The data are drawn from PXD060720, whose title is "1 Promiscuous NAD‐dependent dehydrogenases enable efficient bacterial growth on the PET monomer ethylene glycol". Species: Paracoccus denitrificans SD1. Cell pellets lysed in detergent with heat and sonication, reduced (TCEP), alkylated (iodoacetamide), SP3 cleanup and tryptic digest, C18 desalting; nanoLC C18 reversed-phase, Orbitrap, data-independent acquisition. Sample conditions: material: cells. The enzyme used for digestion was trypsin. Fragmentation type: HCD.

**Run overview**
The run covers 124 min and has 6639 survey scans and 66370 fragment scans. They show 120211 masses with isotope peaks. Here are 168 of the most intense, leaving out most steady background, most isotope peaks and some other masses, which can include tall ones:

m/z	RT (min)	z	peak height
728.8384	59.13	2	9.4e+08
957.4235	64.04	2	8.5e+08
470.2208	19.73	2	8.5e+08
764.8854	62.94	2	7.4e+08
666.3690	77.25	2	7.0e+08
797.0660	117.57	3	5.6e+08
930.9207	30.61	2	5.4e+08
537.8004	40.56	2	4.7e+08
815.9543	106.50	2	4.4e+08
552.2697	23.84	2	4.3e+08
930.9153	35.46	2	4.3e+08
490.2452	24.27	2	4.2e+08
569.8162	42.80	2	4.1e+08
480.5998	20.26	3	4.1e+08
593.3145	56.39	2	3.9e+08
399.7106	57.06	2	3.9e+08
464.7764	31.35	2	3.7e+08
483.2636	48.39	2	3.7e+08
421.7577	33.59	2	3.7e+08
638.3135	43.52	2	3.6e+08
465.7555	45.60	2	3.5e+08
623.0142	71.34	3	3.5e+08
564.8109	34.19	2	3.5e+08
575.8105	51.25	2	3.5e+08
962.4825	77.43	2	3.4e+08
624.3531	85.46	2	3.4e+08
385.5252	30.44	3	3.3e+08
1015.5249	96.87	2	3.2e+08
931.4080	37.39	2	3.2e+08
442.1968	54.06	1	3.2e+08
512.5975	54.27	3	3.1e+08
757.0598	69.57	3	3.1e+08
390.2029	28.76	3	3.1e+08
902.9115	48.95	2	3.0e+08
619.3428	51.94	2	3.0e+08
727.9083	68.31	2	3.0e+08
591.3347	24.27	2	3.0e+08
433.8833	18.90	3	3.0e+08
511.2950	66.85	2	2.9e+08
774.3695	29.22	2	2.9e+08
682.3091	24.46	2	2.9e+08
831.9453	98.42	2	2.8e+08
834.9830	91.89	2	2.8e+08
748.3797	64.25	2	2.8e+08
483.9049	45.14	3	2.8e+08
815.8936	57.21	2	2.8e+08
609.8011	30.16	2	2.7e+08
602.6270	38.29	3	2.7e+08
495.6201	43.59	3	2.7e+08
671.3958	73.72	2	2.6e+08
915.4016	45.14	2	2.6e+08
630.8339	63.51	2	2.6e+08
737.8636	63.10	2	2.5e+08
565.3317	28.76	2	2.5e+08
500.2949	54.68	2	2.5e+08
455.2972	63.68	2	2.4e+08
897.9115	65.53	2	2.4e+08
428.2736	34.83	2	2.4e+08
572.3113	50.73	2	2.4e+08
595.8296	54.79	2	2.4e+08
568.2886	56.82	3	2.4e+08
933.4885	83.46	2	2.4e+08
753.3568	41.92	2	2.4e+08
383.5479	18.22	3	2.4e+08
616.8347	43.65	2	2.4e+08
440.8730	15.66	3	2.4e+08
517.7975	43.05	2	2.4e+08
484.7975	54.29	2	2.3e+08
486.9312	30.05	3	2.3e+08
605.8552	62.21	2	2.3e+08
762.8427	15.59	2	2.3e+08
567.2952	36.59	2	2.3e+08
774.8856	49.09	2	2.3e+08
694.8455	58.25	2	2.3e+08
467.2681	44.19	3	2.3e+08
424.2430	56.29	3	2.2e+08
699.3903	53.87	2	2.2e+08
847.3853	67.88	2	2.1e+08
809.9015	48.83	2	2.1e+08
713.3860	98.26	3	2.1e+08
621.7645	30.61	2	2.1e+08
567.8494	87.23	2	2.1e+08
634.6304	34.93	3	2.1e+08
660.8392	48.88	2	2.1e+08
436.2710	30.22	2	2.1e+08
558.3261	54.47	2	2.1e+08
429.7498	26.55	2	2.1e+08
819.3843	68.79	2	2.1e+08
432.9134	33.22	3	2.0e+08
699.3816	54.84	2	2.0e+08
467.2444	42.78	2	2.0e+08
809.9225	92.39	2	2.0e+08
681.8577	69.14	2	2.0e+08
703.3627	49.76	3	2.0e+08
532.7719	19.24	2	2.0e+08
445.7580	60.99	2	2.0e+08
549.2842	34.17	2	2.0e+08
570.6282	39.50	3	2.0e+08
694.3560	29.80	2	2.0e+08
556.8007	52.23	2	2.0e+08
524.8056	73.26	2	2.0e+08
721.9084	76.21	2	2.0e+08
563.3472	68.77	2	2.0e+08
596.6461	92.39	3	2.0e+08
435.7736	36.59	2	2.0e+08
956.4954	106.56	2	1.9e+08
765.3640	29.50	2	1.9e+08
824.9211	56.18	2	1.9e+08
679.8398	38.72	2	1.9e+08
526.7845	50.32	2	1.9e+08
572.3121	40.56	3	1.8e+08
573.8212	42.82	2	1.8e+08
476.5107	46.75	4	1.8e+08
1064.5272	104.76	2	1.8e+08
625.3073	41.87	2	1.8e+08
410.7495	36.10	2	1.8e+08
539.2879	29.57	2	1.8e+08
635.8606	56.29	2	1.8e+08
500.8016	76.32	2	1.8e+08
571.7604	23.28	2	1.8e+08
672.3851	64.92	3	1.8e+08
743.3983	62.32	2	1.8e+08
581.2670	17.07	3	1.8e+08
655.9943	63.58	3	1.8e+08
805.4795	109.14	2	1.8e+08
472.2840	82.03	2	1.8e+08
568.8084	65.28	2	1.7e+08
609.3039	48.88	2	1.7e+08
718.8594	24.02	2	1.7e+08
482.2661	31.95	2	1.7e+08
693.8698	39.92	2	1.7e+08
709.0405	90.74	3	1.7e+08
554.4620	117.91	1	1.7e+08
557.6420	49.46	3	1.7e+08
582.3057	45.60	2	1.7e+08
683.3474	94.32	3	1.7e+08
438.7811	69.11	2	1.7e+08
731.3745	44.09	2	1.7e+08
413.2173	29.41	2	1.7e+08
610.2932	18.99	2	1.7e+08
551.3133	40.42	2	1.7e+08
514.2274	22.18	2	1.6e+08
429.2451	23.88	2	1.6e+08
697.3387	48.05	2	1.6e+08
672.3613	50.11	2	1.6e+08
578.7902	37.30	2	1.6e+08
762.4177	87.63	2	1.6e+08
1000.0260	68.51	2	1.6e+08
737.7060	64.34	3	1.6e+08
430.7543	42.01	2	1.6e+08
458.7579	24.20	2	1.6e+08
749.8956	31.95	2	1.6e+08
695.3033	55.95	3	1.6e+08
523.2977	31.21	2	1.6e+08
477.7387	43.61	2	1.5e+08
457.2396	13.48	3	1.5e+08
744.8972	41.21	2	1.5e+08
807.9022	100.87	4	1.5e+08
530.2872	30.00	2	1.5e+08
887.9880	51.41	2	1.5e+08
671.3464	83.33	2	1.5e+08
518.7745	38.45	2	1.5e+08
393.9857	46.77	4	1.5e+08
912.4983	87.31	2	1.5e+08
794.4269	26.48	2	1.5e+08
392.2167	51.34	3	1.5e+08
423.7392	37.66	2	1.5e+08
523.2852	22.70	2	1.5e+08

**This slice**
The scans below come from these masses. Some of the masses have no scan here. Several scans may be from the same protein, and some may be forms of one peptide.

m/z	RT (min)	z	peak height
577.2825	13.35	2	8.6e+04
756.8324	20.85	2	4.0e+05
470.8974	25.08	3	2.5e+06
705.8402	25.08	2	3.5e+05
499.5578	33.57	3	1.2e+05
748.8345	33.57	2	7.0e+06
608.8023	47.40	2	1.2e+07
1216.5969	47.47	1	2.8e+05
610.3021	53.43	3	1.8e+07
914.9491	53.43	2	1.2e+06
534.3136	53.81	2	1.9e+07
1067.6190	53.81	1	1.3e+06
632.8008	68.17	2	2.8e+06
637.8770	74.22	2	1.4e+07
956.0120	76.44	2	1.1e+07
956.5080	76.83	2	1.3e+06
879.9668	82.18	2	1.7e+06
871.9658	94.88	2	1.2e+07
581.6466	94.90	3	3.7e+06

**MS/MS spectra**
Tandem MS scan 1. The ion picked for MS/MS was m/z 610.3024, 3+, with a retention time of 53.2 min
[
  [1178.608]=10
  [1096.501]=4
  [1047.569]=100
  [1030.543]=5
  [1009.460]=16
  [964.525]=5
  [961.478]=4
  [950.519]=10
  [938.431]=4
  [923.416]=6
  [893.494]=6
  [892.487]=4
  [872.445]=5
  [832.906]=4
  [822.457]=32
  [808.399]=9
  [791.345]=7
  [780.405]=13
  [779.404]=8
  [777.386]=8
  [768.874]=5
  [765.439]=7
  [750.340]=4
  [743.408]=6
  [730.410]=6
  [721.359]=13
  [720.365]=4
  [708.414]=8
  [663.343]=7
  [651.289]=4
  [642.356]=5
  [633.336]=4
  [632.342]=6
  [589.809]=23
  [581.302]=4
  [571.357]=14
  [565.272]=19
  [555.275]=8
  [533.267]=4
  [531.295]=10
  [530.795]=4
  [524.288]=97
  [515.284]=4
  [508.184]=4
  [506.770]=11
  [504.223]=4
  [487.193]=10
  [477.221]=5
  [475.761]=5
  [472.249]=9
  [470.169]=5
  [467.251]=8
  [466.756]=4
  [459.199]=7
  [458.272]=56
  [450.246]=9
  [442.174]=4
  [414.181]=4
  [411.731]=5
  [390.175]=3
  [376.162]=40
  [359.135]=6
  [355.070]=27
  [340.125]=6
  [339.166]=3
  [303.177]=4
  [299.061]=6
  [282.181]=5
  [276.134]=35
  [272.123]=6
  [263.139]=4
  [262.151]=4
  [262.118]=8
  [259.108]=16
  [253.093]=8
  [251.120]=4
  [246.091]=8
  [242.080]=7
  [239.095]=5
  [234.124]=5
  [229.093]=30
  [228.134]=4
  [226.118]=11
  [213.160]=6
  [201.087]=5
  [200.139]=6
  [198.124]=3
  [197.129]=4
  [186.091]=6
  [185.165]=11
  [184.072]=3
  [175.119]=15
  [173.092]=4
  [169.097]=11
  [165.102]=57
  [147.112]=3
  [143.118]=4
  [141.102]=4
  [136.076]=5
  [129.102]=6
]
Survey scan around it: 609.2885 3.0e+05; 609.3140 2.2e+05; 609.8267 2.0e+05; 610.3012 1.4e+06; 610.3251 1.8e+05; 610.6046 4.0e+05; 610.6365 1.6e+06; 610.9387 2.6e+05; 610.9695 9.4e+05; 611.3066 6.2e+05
Best hit: FQNNFMPQGGHLPVSR (confidence 99%)
Protein: YjbF family lipoprotein (Pden_4135, A1B9K5)
Fragment assignments: y(1)+ 175.119, y(2)+ 262.151, y(4)+ 458.272, y(5)+ 571.357, y(6)+ 708.414, y(7)+ 765.439, y(8)+ 822.457, y(8)++ 411.731, y(9)+ 950.519, y(9)++ 475.761, y(10)+ 1047.569, y(10)++ 524.288, y(11)+ 1178.608, y(11)++ 589.809, y(12)++ 663.343, y(13)++ 720.365, y(14)++ 777.386, b(2)+ 276.134, b(3)+ 390.175, b(4)+ 504.223, b(5)+ 651.289, y(9)-H2O++ 466.756, y(9)-NH3++ 467.251, y(10)-NH3+ 1030.543, y(10)-H2O++ 515.284, y(14)-NH3++ 768.874, y(15)-NH3++ 832.906, b(2)-NH3+ 259.108, b(4)-NH3+ 487.193, int PV 197.129, int PQ-CO 198.124, int PQ 226.118, int NN 229.093, int NF-CO 234.124, int NF 262.118, int NNF 376.162, int MPQG 414.181, int PQGGH 477.221

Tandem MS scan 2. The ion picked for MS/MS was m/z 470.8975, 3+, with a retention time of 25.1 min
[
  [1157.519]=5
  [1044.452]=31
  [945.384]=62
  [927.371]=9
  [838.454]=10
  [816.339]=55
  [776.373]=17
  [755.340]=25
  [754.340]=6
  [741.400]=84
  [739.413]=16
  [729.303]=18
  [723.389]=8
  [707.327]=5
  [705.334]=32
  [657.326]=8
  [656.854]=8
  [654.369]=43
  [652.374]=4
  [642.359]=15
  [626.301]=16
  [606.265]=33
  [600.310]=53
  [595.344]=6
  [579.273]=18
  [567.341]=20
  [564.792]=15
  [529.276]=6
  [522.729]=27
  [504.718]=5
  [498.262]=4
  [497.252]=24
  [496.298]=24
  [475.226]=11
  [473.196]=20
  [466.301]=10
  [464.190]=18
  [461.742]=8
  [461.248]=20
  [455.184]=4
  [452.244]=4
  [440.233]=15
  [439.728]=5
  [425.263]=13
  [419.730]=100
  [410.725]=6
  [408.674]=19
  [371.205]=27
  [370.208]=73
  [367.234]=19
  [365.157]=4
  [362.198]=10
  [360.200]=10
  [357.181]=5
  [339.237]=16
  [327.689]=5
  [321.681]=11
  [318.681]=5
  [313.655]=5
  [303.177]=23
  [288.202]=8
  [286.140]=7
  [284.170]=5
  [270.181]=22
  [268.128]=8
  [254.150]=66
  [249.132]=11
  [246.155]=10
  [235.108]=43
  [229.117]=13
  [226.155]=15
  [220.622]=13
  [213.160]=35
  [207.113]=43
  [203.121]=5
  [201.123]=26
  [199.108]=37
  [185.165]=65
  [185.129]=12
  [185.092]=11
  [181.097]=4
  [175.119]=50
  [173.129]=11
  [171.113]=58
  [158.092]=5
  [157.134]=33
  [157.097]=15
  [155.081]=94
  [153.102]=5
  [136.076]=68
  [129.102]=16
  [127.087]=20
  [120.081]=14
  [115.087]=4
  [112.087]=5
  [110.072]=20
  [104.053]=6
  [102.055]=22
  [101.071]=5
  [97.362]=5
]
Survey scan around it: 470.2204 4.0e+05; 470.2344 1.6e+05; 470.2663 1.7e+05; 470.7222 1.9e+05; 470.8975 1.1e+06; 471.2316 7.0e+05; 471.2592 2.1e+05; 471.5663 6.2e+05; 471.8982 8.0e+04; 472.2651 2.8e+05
Best hit: PGVIVESCEGHGAR (confidence 90%)
Protein: YjbF family lipoprotein (Pden_4135, A1B9K5)
Fragment assignments: y(1)+ 175.119, y(2)+ 246.155, y(3)+ 303.177, y(4)+ 440.233, y(4)++ 220.622, y(5)+ 497.252, y(5)++ 249.132, y(6)+ 626.301, y(6)++ 313.655, y(7)+ 729.303, y(7)++ 365.157, y(8)+ 816.339, y(8)++ 408.674, y(9)+ 945.384, y(9)++ 473.196, y(10)+ 1044.452, y(10)++ 522.729, y(11)++ 579.273, b(2)+ 155.081, b(3)+ 254.150, b(4)+ 367.234, b(5)+ 466.301, b(6)+ 595.344, y(1)-NH3+ 158.092, y(9)-H2O+ 927.371, y(9)-H2O++ 464.190, a(2)+ 127.087, a(3)+ 226.155, a(4)+ 339.237, int GVI 270.181, Imm-E 102.055, Imm-H 110.072, Imm-R-NH3 112.087

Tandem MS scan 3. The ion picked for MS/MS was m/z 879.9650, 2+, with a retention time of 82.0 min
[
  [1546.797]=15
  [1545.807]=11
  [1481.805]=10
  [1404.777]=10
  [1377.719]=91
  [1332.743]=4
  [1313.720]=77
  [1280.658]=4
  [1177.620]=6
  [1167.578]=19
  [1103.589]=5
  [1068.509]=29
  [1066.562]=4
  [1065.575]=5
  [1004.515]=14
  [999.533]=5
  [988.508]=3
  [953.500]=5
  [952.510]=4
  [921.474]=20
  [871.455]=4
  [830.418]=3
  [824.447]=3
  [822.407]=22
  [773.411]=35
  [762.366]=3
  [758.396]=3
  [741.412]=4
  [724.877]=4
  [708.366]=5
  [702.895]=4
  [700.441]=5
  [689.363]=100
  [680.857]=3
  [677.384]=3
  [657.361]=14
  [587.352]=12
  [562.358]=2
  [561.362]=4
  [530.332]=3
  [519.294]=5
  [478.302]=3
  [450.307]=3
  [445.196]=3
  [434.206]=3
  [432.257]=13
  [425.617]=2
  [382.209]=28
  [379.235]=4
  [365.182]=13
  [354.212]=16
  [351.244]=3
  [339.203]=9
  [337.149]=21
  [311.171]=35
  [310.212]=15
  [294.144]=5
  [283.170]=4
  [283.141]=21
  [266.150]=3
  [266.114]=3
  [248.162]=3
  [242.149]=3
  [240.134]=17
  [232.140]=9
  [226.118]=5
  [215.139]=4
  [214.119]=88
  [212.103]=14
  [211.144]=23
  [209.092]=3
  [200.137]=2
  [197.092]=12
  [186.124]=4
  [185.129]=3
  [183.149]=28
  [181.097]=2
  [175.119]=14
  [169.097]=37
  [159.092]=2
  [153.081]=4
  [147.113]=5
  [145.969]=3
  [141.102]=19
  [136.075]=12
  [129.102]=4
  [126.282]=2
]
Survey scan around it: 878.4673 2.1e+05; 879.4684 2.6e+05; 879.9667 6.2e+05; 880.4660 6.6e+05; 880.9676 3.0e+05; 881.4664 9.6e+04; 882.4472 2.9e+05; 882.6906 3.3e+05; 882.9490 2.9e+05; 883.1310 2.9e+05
Best hit: VNPAPLVM[Oxidation]VNFESLGR (confidence 99%)
Protein: YjbF family lipoprotein (Pden_4135, A1B9K5)
Fragment assignments: y(1)+ 175.119, y(2)+ 232.140, y(4)+ 432.257, y(6)+ 708.366, y(7)+ 822.407, y(8)+ 921.474, y(9)+ 1068.509, y(10)+ 1167.578, y(11)+ 1280.658, y(12)+ 1377.719, y(12)++ 689.363, y(13)++ 724.877, y(14)+ 1545.807, y(14)++ 773.411, y(15)++ 830.418, b(2)+ 214.119, b(3)+ 311.171, b(4)+ 382.209, y(9)-CH4SO+ 1004.515, y(10)-CH4SO+ 1103.589, y(12)-CH4SO+ 1313.720, y(12)-CH4SO++ 657.361, y(12)-NH3++ 680.857, y(14)-CH4SO+ 1481.805, y(14)-CH4SO++ 741.412, b(2)-NH3+ 197.092, b(3)-NH3+ 294.144, b(4)-NH3+ 365.182, a(2)+ 186.124, a(4)+ 354.212, prec-NH3++ 871.455, int PA-CO 141.102, int PA 169.097, int PL-CO 183.149, int PL 211.144, int NP 212.103, int PAP 266.150, int NPA 283.141, int PLV 310.212, int PAPL 379.235, int PAPLV 478.302

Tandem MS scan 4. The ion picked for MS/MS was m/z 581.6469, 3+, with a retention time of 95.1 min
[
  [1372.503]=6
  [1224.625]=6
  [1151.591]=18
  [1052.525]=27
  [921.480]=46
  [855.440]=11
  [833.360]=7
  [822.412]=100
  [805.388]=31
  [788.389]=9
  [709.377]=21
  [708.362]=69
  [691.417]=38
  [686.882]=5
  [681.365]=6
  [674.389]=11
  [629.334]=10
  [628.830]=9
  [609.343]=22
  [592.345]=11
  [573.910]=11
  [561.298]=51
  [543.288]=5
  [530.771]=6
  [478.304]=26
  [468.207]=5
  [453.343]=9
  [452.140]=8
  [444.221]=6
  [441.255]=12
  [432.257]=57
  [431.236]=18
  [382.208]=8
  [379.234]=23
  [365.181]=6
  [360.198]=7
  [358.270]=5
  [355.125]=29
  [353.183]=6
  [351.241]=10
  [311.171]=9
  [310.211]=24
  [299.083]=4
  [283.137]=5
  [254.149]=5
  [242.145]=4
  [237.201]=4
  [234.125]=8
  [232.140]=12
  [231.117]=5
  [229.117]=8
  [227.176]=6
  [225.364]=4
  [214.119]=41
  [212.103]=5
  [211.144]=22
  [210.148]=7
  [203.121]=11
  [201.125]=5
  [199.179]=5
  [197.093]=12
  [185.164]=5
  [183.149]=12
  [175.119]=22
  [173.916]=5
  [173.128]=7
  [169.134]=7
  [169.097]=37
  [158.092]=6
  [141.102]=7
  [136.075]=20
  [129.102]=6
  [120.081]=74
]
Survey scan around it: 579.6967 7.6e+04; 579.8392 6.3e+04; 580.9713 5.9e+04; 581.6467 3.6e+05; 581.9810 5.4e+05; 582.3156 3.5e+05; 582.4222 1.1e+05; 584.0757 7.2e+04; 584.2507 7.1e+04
Relative to scan 3, this peptide measures about 16.00 Da lighter. Recurring here: scan 3's b(3)+, b(4)+, y(1)+, y(2)+, y(4)+, y(6)+, y(7)+ and y(8)+. Moved by the same mass, divided by the ion's charge: that scan's y(9)+ to 1052.525, y(10)+ to 1151.591, y(12)++ to 681.365.
Best hit: VNPAPLVMVNFESLGR (confidence 99%)
Protein: YjbF family lipoprotein (Pden_4135, A1B9K5)
Fragment assignments: y(1)+ 175.119, y(2)+ 232.140, y(4)+ 432.257, y(5)+ 561.298, y(6)+ 708.362, y(7)+ 822.412, y(8)+ 921.480, y(9)+ 1052.525, y(10)+ 1151.591, y(12)++ 681.365, b(2)+ 214.119, b(3)+ 311.171, b(4)+ 382.208, b(6)+ 592.345, b(7)+ 691.417, y(1)-NH3+ 158.092, y(5)-H2O+ 543.288, y(7)-NH3+ 805.388, b(2)-NH3+ 197.093, b(4)-NH3+ 365.181, b(7)-NH3+ 674.389, int PA-CO 141.102, int PA 169.097, int SL-CO 173.128, int PL-CO 183.149, int SL 201.125, int VM-CO 203.121, int PL 211.144, int NP 212.103, int VM 231.117, int PLV 310.211, int PAPL 379.234, int PLVM 441.255, int PAPLV 478.304, int PAPLVM 609.343, Imm-F 120.081

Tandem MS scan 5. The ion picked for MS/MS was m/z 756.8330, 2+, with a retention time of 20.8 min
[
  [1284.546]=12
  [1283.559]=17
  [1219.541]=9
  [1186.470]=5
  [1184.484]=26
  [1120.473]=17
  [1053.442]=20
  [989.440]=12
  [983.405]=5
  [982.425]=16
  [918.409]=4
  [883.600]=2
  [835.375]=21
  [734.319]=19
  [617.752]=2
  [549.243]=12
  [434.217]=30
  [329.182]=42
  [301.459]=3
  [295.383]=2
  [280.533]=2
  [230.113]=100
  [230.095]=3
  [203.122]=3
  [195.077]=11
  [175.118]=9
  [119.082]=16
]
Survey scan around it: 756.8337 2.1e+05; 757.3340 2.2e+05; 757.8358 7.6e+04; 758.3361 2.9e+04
Best hit: TQVMAM[Oxidation]TGQN[Deamidated]GAMR (confidence 99%)
Protein: YjbF family lipoprotein (Pden_4135, A1B9K5)
Fragment assignments: y(1)+ 175.118, y(4)+ 434.217, y(5)+ 549.243, y(7)+ 734.319, y(8)+ 835.375, y(10)+ 1053.442, y(11)+ 1184.484, y(12)+ 1283.559, b(2)+ 230.113, b(3)+ 329.182, y(9)-CH4SO+ 918.409, y(10)-CH4SO+ 989.440

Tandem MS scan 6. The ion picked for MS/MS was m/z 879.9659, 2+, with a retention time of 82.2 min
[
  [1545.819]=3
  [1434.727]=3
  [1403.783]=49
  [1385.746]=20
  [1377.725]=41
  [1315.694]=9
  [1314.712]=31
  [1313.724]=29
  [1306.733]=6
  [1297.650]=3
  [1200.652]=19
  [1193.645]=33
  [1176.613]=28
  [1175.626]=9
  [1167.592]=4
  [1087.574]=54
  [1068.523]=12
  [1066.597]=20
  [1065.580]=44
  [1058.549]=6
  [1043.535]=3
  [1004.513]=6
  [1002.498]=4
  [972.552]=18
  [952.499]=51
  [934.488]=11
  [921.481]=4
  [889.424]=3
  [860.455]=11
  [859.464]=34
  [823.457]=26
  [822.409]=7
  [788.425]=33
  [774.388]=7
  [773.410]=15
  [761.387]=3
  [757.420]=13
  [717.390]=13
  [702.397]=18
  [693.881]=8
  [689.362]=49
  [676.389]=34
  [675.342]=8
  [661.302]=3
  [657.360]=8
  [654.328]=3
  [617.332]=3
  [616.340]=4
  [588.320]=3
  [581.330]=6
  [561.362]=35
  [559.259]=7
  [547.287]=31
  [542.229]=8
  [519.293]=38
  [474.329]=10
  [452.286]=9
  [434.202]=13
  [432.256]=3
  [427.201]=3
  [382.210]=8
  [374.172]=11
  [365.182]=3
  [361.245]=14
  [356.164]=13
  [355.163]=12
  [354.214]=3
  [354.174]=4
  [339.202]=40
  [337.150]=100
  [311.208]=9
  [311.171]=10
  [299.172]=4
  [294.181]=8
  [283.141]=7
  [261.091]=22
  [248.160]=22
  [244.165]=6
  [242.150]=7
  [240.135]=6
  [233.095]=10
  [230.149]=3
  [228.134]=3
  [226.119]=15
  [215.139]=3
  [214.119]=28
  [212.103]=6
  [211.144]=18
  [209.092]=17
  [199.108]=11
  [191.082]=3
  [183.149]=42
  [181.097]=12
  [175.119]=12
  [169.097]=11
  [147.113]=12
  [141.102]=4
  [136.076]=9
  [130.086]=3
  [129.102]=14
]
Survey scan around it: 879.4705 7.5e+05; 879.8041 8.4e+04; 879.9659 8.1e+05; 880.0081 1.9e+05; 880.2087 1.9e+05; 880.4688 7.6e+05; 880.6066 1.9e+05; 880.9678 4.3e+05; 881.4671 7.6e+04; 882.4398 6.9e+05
The same precursor as scan 3 and at about the same time. The peaks in common include scan 3's y(7)+, y(8)+, y(9)+, y(10)+, y(12)+, y(12)++, y(14)+ and y(14)++.
Best hit: VNPAPLVM[Oxidation]VNFESLGR (confidence 90%)
Protein: YjbF family lipoprotein (Pden_4135, A1B9K5)
Fragment assignments: y(1)+ 175.119, y(4)+ 432.256, y(7)+ 822.409, y(8)+ 921.481, y(9)+ 1068.523, y(10)+ 1167.592, y(12)+ 1377.725, y(12)++ 689.362, y(14)+ 1545.819, y(14)++ 773.410, b(2)+ 214.119, b(3)+ 311.171, b(4)+ 382.210, y(9)-CH4SO+ 1004.513, y(12)-CH4SO+ 1313.724, b(4)-NH3+ 365.182, a(4)+ 354.214
Likely also present: EMLANIDLAATAEQLR/2 at m/z 879.96, with b(2)+ 261.091, b(3)+ 374.172, b(5)+ 559.259, y(5)+ 616.340, y(6)+ 717.390, y(7)+ 788.425, y(8)+ 859.464, y(9)+ 972.552, y(10)+ 1087.574, y(12)+ 1314.712, y(13)+ 1385.746

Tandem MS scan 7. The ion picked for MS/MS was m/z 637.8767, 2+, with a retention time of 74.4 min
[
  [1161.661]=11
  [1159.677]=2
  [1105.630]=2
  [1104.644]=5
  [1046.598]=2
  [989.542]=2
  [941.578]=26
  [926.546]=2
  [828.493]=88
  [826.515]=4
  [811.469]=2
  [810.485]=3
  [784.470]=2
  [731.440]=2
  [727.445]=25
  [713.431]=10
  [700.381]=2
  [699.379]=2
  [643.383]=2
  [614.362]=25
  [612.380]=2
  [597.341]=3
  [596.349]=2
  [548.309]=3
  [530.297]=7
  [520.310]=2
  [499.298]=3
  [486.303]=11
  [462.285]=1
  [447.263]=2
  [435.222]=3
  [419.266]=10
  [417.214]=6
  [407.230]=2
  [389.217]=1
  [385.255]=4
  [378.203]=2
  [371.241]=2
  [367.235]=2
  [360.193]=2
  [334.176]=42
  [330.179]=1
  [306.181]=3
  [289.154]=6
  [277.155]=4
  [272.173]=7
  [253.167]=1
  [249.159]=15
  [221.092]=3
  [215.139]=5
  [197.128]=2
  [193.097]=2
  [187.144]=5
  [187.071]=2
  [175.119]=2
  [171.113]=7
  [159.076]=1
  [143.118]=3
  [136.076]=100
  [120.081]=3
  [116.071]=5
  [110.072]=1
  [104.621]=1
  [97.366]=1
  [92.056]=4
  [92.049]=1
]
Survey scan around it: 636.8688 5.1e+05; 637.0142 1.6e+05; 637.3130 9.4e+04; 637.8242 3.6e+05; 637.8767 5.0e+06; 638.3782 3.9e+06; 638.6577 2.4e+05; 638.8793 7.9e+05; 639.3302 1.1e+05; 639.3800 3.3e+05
Best hit: LGYITIQTLRP (confidence 99%)
Protein: YjbF family lipoprotein (Pden_4135, A1B9K5)
Fragment assignments: y(1)+ 116.071, y(2)+ 272.173, y(3)+ 385.255, y(4)+ 486.303, y(5)+ 614.362, y(6)+ 727.445, y(7)+ 828.493, y(8)+ 941.578, y(9)+ 1104.644, y(10)+ 1161.661, b(2)+ 171.113, b(3)+ 334.176, b(4)+ 447.263, b(5)+ 548.309, b(10)+ 1159.677, y(5)-H2O+ 596.349, y(5)-NH3+ 597.341, y(7)-H2O+ 810.485, y(7)-NH3+ 811.469, y(8)-H2O++ 462.285, b(5)-H2O+ 530.297, b(6)-H2O+ 643.383, a(2)+ 143.118, a(3)+ 306.181, a(4)+ 419.266, a(5)+ 520.310, int IT-CO 187.144, int GY-CO 193.097, int IT-H2O 197.128, int IT 215.139, int GY 221.092, int YI-CO 249.159, int YI 277.155, int YIT-H2O 360.193, int TLR 371.241, int YIT 378.203, int GYIT 435.222, int QTLR 499.298, Imm-Y 136.076

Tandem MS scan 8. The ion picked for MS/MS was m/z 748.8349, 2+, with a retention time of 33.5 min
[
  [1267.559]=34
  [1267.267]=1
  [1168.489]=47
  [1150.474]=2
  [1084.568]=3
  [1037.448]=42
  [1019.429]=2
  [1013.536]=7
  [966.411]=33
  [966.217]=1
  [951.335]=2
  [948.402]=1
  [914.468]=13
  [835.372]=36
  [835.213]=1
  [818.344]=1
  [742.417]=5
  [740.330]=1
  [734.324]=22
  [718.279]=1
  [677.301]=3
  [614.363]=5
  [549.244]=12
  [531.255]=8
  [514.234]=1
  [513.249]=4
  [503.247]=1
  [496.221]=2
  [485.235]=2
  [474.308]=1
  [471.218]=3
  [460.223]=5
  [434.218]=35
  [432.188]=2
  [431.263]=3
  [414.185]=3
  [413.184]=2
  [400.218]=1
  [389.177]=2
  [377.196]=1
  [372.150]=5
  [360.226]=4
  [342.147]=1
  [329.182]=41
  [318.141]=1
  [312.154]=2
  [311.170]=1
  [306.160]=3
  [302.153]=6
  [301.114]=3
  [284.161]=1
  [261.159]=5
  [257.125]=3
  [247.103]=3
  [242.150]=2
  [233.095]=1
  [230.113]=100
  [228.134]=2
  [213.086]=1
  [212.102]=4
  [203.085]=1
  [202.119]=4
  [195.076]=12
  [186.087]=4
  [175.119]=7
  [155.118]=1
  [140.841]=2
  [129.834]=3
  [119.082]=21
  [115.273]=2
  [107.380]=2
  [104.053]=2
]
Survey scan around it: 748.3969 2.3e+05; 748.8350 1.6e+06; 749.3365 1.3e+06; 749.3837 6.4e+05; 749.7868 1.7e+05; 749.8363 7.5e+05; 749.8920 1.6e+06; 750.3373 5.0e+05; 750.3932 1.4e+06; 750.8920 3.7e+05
Against scan 5, the neutral mass is about 16.00 Da lighter. The peaks in common include scan 5's b(2)+, b(3)+, y(1)+, y(4)+, y(5)+, y(7)+ and y(8)+. Shifted by that mass: scan 5's y(10)+ to 1037.448, y(11)+ to 1168.489, y(12)+ to 1267.559.
Best hit: TQVMAMTGQN[Deamidated]GAMR (confidence 99%)
Protein: YjbF family lipoprotein (Pden_4135, A1B9K5)
Fragment assignments: y(1)+ 175.119, y(2)+ 306.160, y(3)+ 377.196, y(4)+ 434.218, y(5)+ 549.244, y(6)+ 677.301, y(7)+ 734.324, y(8)+ 835.372, y(9)+ 966.411, y(10)+ 1037.448, y(11)+ 1168.489, y(12)+ 1267.559, b(2)+ 230.113, b(3)+ 329.182, b(4)+ 460.223, b(5)+ 531.255, y(8)-NH3+ 818.344, y(9)-H2O+ 948.402, y(11)-H2O+ 1150.474, b(2)-H2O+ 212.102, b(2)-NH3+ 213.086, b(3)-H2O+ 311.170, b(3)-NH3+ 312.154, b(5)-H2O+ 513.249, b(5)-NH3+ 514.234, a(2)+ 202.119, int GQ 186.087, int MA 203.085, int QV 228.134, int MT 233.095, int GQN[Deamidated] 301.114, int VMA 302.153, int QN[Deamidated]GA 372.150, Imm-M 104.053

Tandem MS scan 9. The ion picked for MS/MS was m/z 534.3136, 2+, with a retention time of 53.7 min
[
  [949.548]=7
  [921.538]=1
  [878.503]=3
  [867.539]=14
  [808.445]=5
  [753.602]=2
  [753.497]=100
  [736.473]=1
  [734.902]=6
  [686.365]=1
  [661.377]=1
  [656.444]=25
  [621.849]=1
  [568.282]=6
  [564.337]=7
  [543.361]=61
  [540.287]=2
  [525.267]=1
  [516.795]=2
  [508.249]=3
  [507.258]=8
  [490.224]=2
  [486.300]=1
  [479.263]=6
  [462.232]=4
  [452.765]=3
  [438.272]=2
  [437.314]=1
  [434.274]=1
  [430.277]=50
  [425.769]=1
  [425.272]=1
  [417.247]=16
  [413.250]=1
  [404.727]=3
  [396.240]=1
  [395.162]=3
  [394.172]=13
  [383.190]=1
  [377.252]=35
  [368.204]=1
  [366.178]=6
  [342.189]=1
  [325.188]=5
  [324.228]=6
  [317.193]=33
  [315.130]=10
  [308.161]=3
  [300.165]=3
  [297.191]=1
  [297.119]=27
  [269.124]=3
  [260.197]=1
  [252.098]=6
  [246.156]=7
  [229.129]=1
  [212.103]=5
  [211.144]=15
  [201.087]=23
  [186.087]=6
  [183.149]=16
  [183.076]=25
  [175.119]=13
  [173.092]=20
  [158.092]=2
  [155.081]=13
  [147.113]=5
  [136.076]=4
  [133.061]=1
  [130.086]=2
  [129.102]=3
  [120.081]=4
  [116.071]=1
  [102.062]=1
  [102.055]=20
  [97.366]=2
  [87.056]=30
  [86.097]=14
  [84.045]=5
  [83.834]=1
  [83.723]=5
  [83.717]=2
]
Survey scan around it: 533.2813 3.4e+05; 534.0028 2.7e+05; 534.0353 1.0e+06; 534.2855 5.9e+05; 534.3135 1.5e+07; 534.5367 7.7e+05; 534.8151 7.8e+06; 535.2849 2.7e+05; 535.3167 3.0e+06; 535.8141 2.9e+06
Best hit: EANPLLIAAR (confidence 99%)
Protein: YjbF family lipoprotein (Pden_4135, A1B9K5)
Fragment assignments: y(1)+ 175.119, y(2)+ 246.156, y(3)+ 317.193, y(4)+ 430.277, y(5)+ 543.361, y(6)+ 656.444, y(7)+ 753.497, y(7)++ 377.252, y(8)+ 867.539, y(8)++ 434.274, b(2)+ 201.087, b(3)+ 315.130, b(5)+ 525.267, y(1)-NH3+ 158.092, y(2)-NH3+ 229.129, y(3)-NH3+ 300.165, y(4)-NH3+ 413.250, y(7)-NH3+ 736.473, b(2)-H2O+ 183.076, b(3)-H2O+ 297.119, b(4)-H2O+ 394.172, b(5)-H2O+ 507.258, a(1)+ 102.055, a(2)+ 173.092, int PL-CO 183.149, int AN 186.087, int PL 211.144, int NP 212.103, int PLL 324.228, int NPL 325.188, int PLLI 437.314, int NPLL 438.272, Imm-E-H2O 84.045, Imm-L/I 86.097, Imm-N 87.056

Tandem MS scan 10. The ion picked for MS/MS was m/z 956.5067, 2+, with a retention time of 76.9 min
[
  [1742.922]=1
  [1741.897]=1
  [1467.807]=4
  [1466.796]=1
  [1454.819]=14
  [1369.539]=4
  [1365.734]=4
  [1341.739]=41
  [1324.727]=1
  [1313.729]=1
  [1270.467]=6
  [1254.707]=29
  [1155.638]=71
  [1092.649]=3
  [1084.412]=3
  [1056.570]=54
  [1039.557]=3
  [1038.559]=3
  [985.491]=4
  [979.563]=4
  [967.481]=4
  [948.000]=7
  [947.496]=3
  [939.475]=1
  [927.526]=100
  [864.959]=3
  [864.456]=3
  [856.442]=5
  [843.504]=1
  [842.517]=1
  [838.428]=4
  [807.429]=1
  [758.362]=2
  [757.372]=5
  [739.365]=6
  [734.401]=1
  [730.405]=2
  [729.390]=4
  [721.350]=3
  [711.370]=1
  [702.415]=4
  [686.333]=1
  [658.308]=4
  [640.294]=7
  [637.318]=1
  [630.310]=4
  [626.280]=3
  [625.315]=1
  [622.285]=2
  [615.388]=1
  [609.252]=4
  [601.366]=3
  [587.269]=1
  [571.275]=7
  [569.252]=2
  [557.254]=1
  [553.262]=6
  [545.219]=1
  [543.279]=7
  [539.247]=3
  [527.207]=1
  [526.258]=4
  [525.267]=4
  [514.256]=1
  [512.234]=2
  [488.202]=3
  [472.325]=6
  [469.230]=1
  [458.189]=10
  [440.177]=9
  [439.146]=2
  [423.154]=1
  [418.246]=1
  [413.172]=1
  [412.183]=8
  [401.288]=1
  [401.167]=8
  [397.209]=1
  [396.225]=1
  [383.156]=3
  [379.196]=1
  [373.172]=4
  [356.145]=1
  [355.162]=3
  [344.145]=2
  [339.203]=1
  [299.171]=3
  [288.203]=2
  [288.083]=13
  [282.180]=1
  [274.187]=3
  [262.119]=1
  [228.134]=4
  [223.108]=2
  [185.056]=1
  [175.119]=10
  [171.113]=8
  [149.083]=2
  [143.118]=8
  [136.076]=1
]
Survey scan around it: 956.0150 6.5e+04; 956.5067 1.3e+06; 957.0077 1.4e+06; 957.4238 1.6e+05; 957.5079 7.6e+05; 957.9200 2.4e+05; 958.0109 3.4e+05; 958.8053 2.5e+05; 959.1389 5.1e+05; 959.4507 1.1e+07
Best hit: GLGN[Deamidated]DLSVVEPQTEALIR (confidence 98%)
Protein: YjbF family lipoprotein (Pden_4135, A1B9K5)
Fragment assignments: y(1)+ 175.119, y(2)+ 288.203, y(3)+ 401.288, y(4)+ 472.325, y(5)+ 601.366, y(6)+ 702.415, y(8)+ 927.526, y(9)+ 1056.570, y(10)+ 1155.638, y(11)+ 1254.707, y(12)+ 1341.739, y(13)+ 1454.819, y(16)+ 1741.897, b(2)+ 171.113, b(3)+ 228.134, b(5)+ 458.189, b(6)+ 571.275, b(7)+ 658.308, b(8)+ 757.372, b(9)+ 856.442, b(10)+ 985.491, y(9)-H2O+ 1038.559, b(5)-H2O+ 440.177, b(6)-H2O+ 553.262, b(7)-H2O+ 640.294, b(8)-H2O+ 739.365, b(9)-H2O+ 838.428, b(10)-H2O+ 967.481, a(2)+ 143.118, a(6)+ 543.279, a(7)+ 630.310, prec-H2O++ 947.496, prec-NH3++ 948.000, int GN[Deamidated]D 288.083, int N[Deamidated]DL 344.145, int EPQ 355.162, int LGN[Deamidated]D 401.167, y(9)-H2O+ M+1 1039.557

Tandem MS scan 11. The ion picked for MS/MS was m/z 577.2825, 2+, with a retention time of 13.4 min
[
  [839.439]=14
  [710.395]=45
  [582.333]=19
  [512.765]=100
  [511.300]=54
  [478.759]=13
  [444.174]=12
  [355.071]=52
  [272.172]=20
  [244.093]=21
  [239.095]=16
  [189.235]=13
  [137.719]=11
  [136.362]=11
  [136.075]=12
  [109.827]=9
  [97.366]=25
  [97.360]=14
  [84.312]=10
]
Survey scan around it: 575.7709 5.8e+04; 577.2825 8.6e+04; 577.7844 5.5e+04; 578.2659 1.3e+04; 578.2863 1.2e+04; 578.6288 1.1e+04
Best hit: GGEAEQAPAAPR (confidence 99%)
Protein: YjbF family lipoprotein (Pden_4135, A1B9K5)
Fragment assignments: y(2)+ 272.172, y(5)+ 511.300, y(6)+ 582.333, y(7)+ 710.395, y(8)+ 839.439, b(3)+ 244.093, b(5)+ 444.174

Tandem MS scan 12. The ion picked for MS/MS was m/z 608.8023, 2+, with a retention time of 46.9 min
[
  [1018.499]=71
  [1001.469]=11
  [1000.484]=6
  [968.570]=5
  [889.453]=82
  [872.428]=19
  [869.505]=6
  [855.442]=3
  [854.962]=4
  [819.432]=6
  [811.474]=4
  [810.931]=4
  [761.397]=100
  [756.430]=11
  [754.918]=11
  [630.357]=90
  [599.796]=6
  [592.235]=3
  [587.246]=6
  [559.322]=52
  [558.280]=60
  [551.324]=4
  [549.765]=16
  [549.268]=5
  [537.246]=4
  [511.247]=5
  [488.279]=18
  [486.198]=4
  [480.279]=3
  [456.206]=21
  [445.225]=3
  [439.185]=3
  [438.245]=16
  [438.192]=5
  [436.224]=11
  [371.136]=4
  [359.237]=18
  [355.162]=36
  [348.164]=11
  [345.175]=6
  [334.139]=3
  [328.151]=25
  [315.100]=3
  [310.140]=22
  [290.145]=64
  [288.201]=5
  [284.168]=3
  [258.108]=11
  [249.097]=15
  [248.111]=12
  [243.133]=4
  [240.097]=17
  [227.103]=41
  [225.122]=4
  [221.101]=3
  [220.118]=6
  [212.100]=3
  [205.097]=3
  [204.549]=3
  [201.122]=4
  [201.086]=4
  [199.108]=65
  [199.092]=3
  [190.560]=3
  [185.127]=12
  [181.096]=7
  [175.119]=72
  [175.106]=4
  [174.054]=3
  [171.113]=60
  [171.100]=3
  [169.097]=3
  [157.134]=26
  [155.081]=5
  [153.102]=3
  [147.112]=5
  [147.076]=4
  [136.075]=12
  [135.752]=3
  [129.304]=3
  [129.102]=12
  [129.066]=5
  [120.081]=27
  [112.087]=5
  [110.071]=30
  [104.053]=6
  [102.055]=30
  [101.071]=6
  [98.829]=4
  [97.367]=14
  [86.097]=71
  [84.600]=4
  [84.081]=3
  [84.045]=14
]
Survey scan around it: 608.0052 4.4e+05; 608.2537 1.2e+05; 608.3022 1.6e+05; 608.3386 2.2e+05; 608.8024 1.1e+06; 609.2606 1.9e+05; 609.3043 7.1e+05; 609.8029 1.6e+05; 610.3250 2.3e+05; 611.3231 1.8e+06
Best hit: TPEQMAAEALR (confidence 99%)
Protein: YjbF family lipoprotein (Pden_4135, A1B9K5)
Fragment assignments: y(1)+ 175.119, y(2)+ 288.201, y(3)+ 359.237, y(4)+ 488.279, y(5)+ 559.322, y(6)+ 630.357, y(7)+ 761.397, y(8)+ 889.453, y(8)++ 445.225, y(9)+ 1018.499, y(10)++ 558.280, b(2)+ 199.108, b(3)+ 328.151, b(4)+ 456.206, b(5)+ 587.246, y(8)-NH3+ 872.428, y(8)-H2O++ 436.224, y(9)-H2O+ 1000.484, y(9)-NH3+ 1001.469, y(10)-H2O++ 549.268, y(10)-NH3++ 549.765, b(2)-H2O+ 181.096, b(3)-H2O+ 310.140, b(4)-H2O+ 438.192, b(4)-NH3+ 439.185, a(2)+ 171.113, prec-H2O++ 599.796, int AL-CO 157.134, int AL 185.127, int AE 201.086, int PE 227.103, int EQ-H2O 240.097, int EQ 258.108, int PEQ 355.162, int PEQM 486.198, Imm-E-H2O 84.045, Imm-L/I 86.097, Imm-Q 101.071, Imm-E 102.055, Imm-M 104.053, Imm-R-NH3 112.087

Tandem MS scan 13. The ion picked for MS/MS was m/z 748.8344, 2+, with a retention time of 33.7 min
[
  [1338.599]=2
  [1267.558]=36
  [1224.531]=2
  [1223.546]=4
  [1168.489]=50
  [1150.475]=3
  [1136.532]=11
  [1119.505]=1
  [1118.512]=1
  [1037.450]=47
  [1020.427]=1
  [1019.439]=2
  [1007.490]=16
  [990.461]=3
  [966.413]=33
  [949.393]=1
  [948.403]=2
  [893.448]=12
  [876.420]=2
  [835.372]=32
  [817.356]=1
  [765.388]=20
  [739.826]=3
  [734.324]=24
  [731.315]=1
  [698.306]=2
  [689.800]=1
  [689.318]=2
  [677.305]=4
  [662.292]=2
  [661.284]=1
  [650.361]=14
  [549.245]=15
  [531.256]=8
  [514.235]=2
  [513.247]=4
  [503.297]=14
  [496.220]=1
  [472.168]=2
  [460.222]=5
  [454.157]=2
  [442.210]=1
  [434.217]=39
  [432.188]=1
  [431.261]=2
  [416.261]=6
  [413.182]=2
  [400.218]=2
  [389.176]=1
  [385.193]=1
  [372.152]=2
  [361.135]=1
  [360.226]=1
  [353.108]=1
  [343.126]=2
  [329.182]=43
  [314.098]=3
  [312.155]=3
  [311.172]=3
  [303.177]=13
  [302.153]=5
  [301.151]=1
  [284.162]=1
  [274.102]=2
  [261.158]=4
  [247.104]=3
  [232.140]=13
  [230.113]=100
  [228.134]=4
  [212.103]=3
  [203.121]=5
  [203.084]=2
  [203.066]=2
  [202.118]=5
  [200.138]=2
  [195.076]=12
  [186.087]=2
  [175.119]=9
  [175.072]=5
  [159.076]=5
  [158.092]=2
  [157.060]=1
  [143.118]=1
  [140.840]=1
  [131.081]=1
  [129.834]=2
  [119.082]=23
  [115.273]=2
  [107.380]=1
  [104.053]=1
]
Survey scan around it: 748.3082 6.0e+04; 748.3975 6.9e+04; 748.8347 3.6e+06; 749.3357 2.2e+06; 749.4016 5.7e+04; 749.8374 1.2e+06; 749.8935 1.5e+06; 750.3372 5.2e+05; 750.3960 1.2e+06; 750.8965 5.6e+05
The same precursor as scan 8 and at about the same time. Shared peaks include that scan's y(5)+, y(6)+, y(7)+, y(8)+, y(9)+, y(10)+, y(11)+ and y(12)+.
Best hit: TQVMAMTGQN[Deamidated]GAMR (confidence 99%)
Protein: YjbF family lipoprotein (Pden_4135, A1B9K5)
Fragment assignments: y(1)+ 175.119, y(4)+ 434.217, y(5)+ 549.245, y(6)+ 677.305, y(7)+ 734.324, y(8)+ 835.372, y(9)+ 966.413, y(10)+ 1037.450, y(11)+ 1168.489, y(12)+ 1267.558, y(13)++ 698.306, b(2)+ 230.113, b(3)+ 329.182, b(4)+ 460.222, b(5)+ 531.256, y(1)-NH3+ 158.092, y(8)-H2O+ 817.356, y(9)-H2O+ 948.403, y(9)-NH3+ 949.393, y(10)-H2O+ 1019.439, y(10)-NH3+ 1020.427, y(11)-H2O+ 1150.475, y(13)-NH3++ 689.800, b(2)-H2O+ 212.103, b(3)-H2O+ 311.172, b(3)-NH3+ 312.155, b(4)-H2O+ 442.210, b(5)-H2O+ 513.247, b(5)-NH3+ 514.235, a(2)+ 202.118, prec-H2O++ 739.826, int TG-CO 131.081, int TG 159.076, int GQ 186.087, int QV-CO 200.138, int MA 203.084, int QV 228.134, int VMA 302.153, int QN[Deamidated]GA 372.152, Imm-M 104.053

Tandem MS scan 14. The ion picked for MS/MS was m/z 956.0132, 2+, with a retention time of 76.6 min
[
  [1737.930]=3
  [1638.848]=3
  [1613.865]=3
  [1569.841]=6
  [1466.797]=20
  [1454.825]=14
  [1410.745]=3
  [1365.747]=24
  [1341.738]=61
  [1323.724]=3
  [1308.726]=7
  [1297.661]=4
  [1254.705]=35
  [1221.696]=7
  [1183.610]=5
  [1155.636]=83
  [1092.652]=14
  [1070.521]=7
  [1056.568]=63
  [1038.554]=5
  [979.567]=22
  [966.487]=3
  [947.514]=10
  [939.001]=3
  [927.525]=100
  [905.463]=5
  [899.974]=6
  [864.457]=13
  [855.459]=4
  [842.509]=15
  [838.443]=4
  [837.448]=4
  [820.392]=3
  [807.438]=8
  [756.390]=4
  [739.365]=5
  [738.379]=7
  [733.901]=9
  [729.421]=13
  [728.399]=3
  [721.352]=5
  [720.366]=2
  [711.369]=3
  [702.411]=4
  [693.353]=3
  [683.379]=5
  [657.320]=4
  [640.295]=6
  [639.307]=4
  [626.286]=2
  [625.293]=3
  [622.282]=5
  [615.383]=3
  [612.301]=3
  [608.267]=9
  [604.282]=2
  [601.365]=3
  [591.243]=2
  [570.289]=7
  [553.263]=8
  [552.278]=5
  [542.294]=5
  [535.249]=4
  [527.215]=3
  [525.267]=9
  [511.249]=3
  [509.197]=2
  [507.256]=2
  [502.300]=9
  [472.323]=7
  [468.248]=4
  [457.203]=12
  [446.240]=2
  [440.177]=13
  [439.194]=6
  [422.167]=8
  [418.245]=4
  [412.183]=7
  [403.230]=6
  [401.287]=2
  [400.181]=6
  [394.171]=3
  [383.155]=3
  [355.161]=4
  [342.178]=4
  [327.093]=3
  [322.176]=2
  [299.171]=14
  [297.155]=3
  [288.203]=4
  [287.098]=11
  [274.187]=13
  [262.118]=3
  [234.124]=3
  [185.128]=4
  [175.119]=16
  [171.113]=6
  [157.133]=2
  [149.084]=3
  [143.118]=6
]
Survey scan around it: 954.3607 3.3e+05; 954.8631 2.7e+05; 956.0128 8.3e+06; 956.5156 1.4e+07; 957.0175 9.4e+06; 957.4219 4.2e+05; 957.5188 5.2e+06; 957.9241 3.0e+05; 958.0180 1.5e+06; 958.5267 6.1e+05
Against scan 10, the neutral mass is about 0.99 Da lighter. Shared peaks include scan 10's y(5)+, y(6)+, y(8)+, y(9)+, y(10)+, y(11)+, y(12)+ and y(13)+. Moved by the same mass: scan 10's b(5)+ to 457.203, b(6)+ to 570.289, b(7)+ to 657.320, b(8)+ to 756.390, b(9)+ to 855.459.
Best hit: GLGNDLSVVEPQTEALIR (confidence 99%)
Protein: YjbF family lipoprotein (Pden_4135, A1B9K5)
Fragment assignments: y(1)+ 175.119, y(2)+ 288.203, y(3)+ 401.287, y(4)+ 472.323, y(5)+ 601.365, y(6)+ 702.411, y(8)+ 927.525, y(9)+ 1056.568, y(10)+ 1155.636, y(11)+ 1254.705, y(12)+ 1341.738, y(13)+ 1454.825, y(14)+ 1569.841, b(2)+ 171.113, b(4)+ 342.178, b(5)+ 457.203, b(6)+ 570.289, b(7)+ 657.320, b(8)+ 756.390, b(9)+ 855.459, y(9)-H2O+ 1038.554, y(12)-H2O+ 1323.724, b(5)-H2O+ 439.194, b(5)-NH3+ 440.177, b(6)-H2O+ 552.278, b(6)-NH3+ 553.263, b(7)-H2O+ 639.307, b(7)-NH3+ 640.295, b(8)-H2O+ 738.379, b(8)-NH3+ 739.365, b(9)-H2O+ 837.448, b(10)-H2O+ 966.487, a(2)+ 143.118, a(6)+ 542.294, a(8)+ 728.399, int GND 287.098, int EPQ 355.161, int LGND 400.181
Likely also present: LANFTGSELHLNIVEVR/2 at m/z 956.52, with b(2)+ 185.128, y(2)+ 274.187, b(3)+ 299.171, y(3)+ 403.230, b(4)+ 446.240, y(4)+ 502.300, y(5)+ 615.383, y(6)+ 729.421, y(7)+ 842.509, y(8)+ 979.567, b(10)+ 1070.521, y(9)+ 1092.652, b(11)+ 1183.610, y(10)+ 1221.696, b(12)+ 1297.661, y(11)+ 1308.726, y(12)+ 1365.747, b(13)+ 1410.745, y(13)+ 1466.797, y(14)+ 1613.865, b(15)+ 1638.848

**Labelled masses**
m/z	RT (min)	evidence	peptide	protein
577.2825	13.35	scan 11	GGEAEQAPAAPR	YjbF family lipoprotein (A1B9K5)
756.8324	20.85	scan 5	TQVMAM[Oxidation]TGQN[Deamidated]GAMR	YjbF family lipoprotein (A1B9K5)
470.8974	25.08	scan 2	PGVIVESCEGHGAR	YjbF family lipoprotein (A1B9K5)
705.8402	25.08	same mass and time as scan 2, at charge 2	PGVIVESCEGHGAR	YjbF family lipoprotein (A1B9K5)
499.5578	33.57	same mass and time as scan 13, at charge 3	TQVMAMTGQN[Deamidated]GAMR	YjbF family lipoprotein (A1B9K5)
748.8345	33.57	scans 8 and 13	TQVMAMTGQN[Deamidated]GAMR	YjbF family lipoprotein (A1B9K5)
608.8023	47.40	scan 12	TPEQMAAEALR	YjbF family lipoprotein (A1B9K5)
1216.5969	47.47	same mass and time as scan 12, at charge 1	TPEQMAAEALR	YjbF family lipoprotein (A1B9K5)
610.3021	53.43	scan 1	FQNNFMPQGGHLPVSR	YjbF family lipoprotein (A1B9K5)
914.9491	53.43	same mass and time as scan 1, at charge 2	FQNNFMPQGGHLPVSR	YjbF family lipoprotein (A1B9K5)
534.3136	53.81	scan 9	EANPLLIAAR	YjbF family lipoprotein (A1B9K5)
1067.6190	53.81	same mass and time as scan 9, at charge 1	EANPLLIAAR	YjbF family lipoprotein (A1B9K5)
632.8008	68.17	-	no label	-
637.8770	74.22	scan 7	LGYITIQTLRP	YjbF family lipoprotein (A1B9K5)
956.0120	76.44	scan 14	GLGNDLSVVEPQTEALIR	YjbF family lipoprotein (A1B9K5)
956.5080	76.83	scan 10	GLGN[Deamidated]DLSVVEPQTEALIR	YjbF family lipoprotein (A1B9K5)
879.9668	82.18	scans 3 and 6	VNPAPLVM[Oxidation]VNFESLGR	YjbF family lipoprotein (A1B9K5)
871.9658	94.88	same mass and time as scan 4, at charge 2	VNPAPLVMVNFESLGR	YjbF family lipoprotein (A1B9K5)
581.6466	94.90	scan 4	VNPAPLVMVNFESLGR	YjbF family lipoprotein (A1B9K5)

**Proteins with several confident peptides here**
- Scans 1, 2, 3, 4, 5, 6, 7, 8, 9, 10, 11, 12, 13 and 14: 9 peptides of YjbF family lipoprotein (Pden_4135, A1B9K5). These scans cover residues 30-39, 50-102, 124-141, 176-205 and 212-222 of its 222 residues.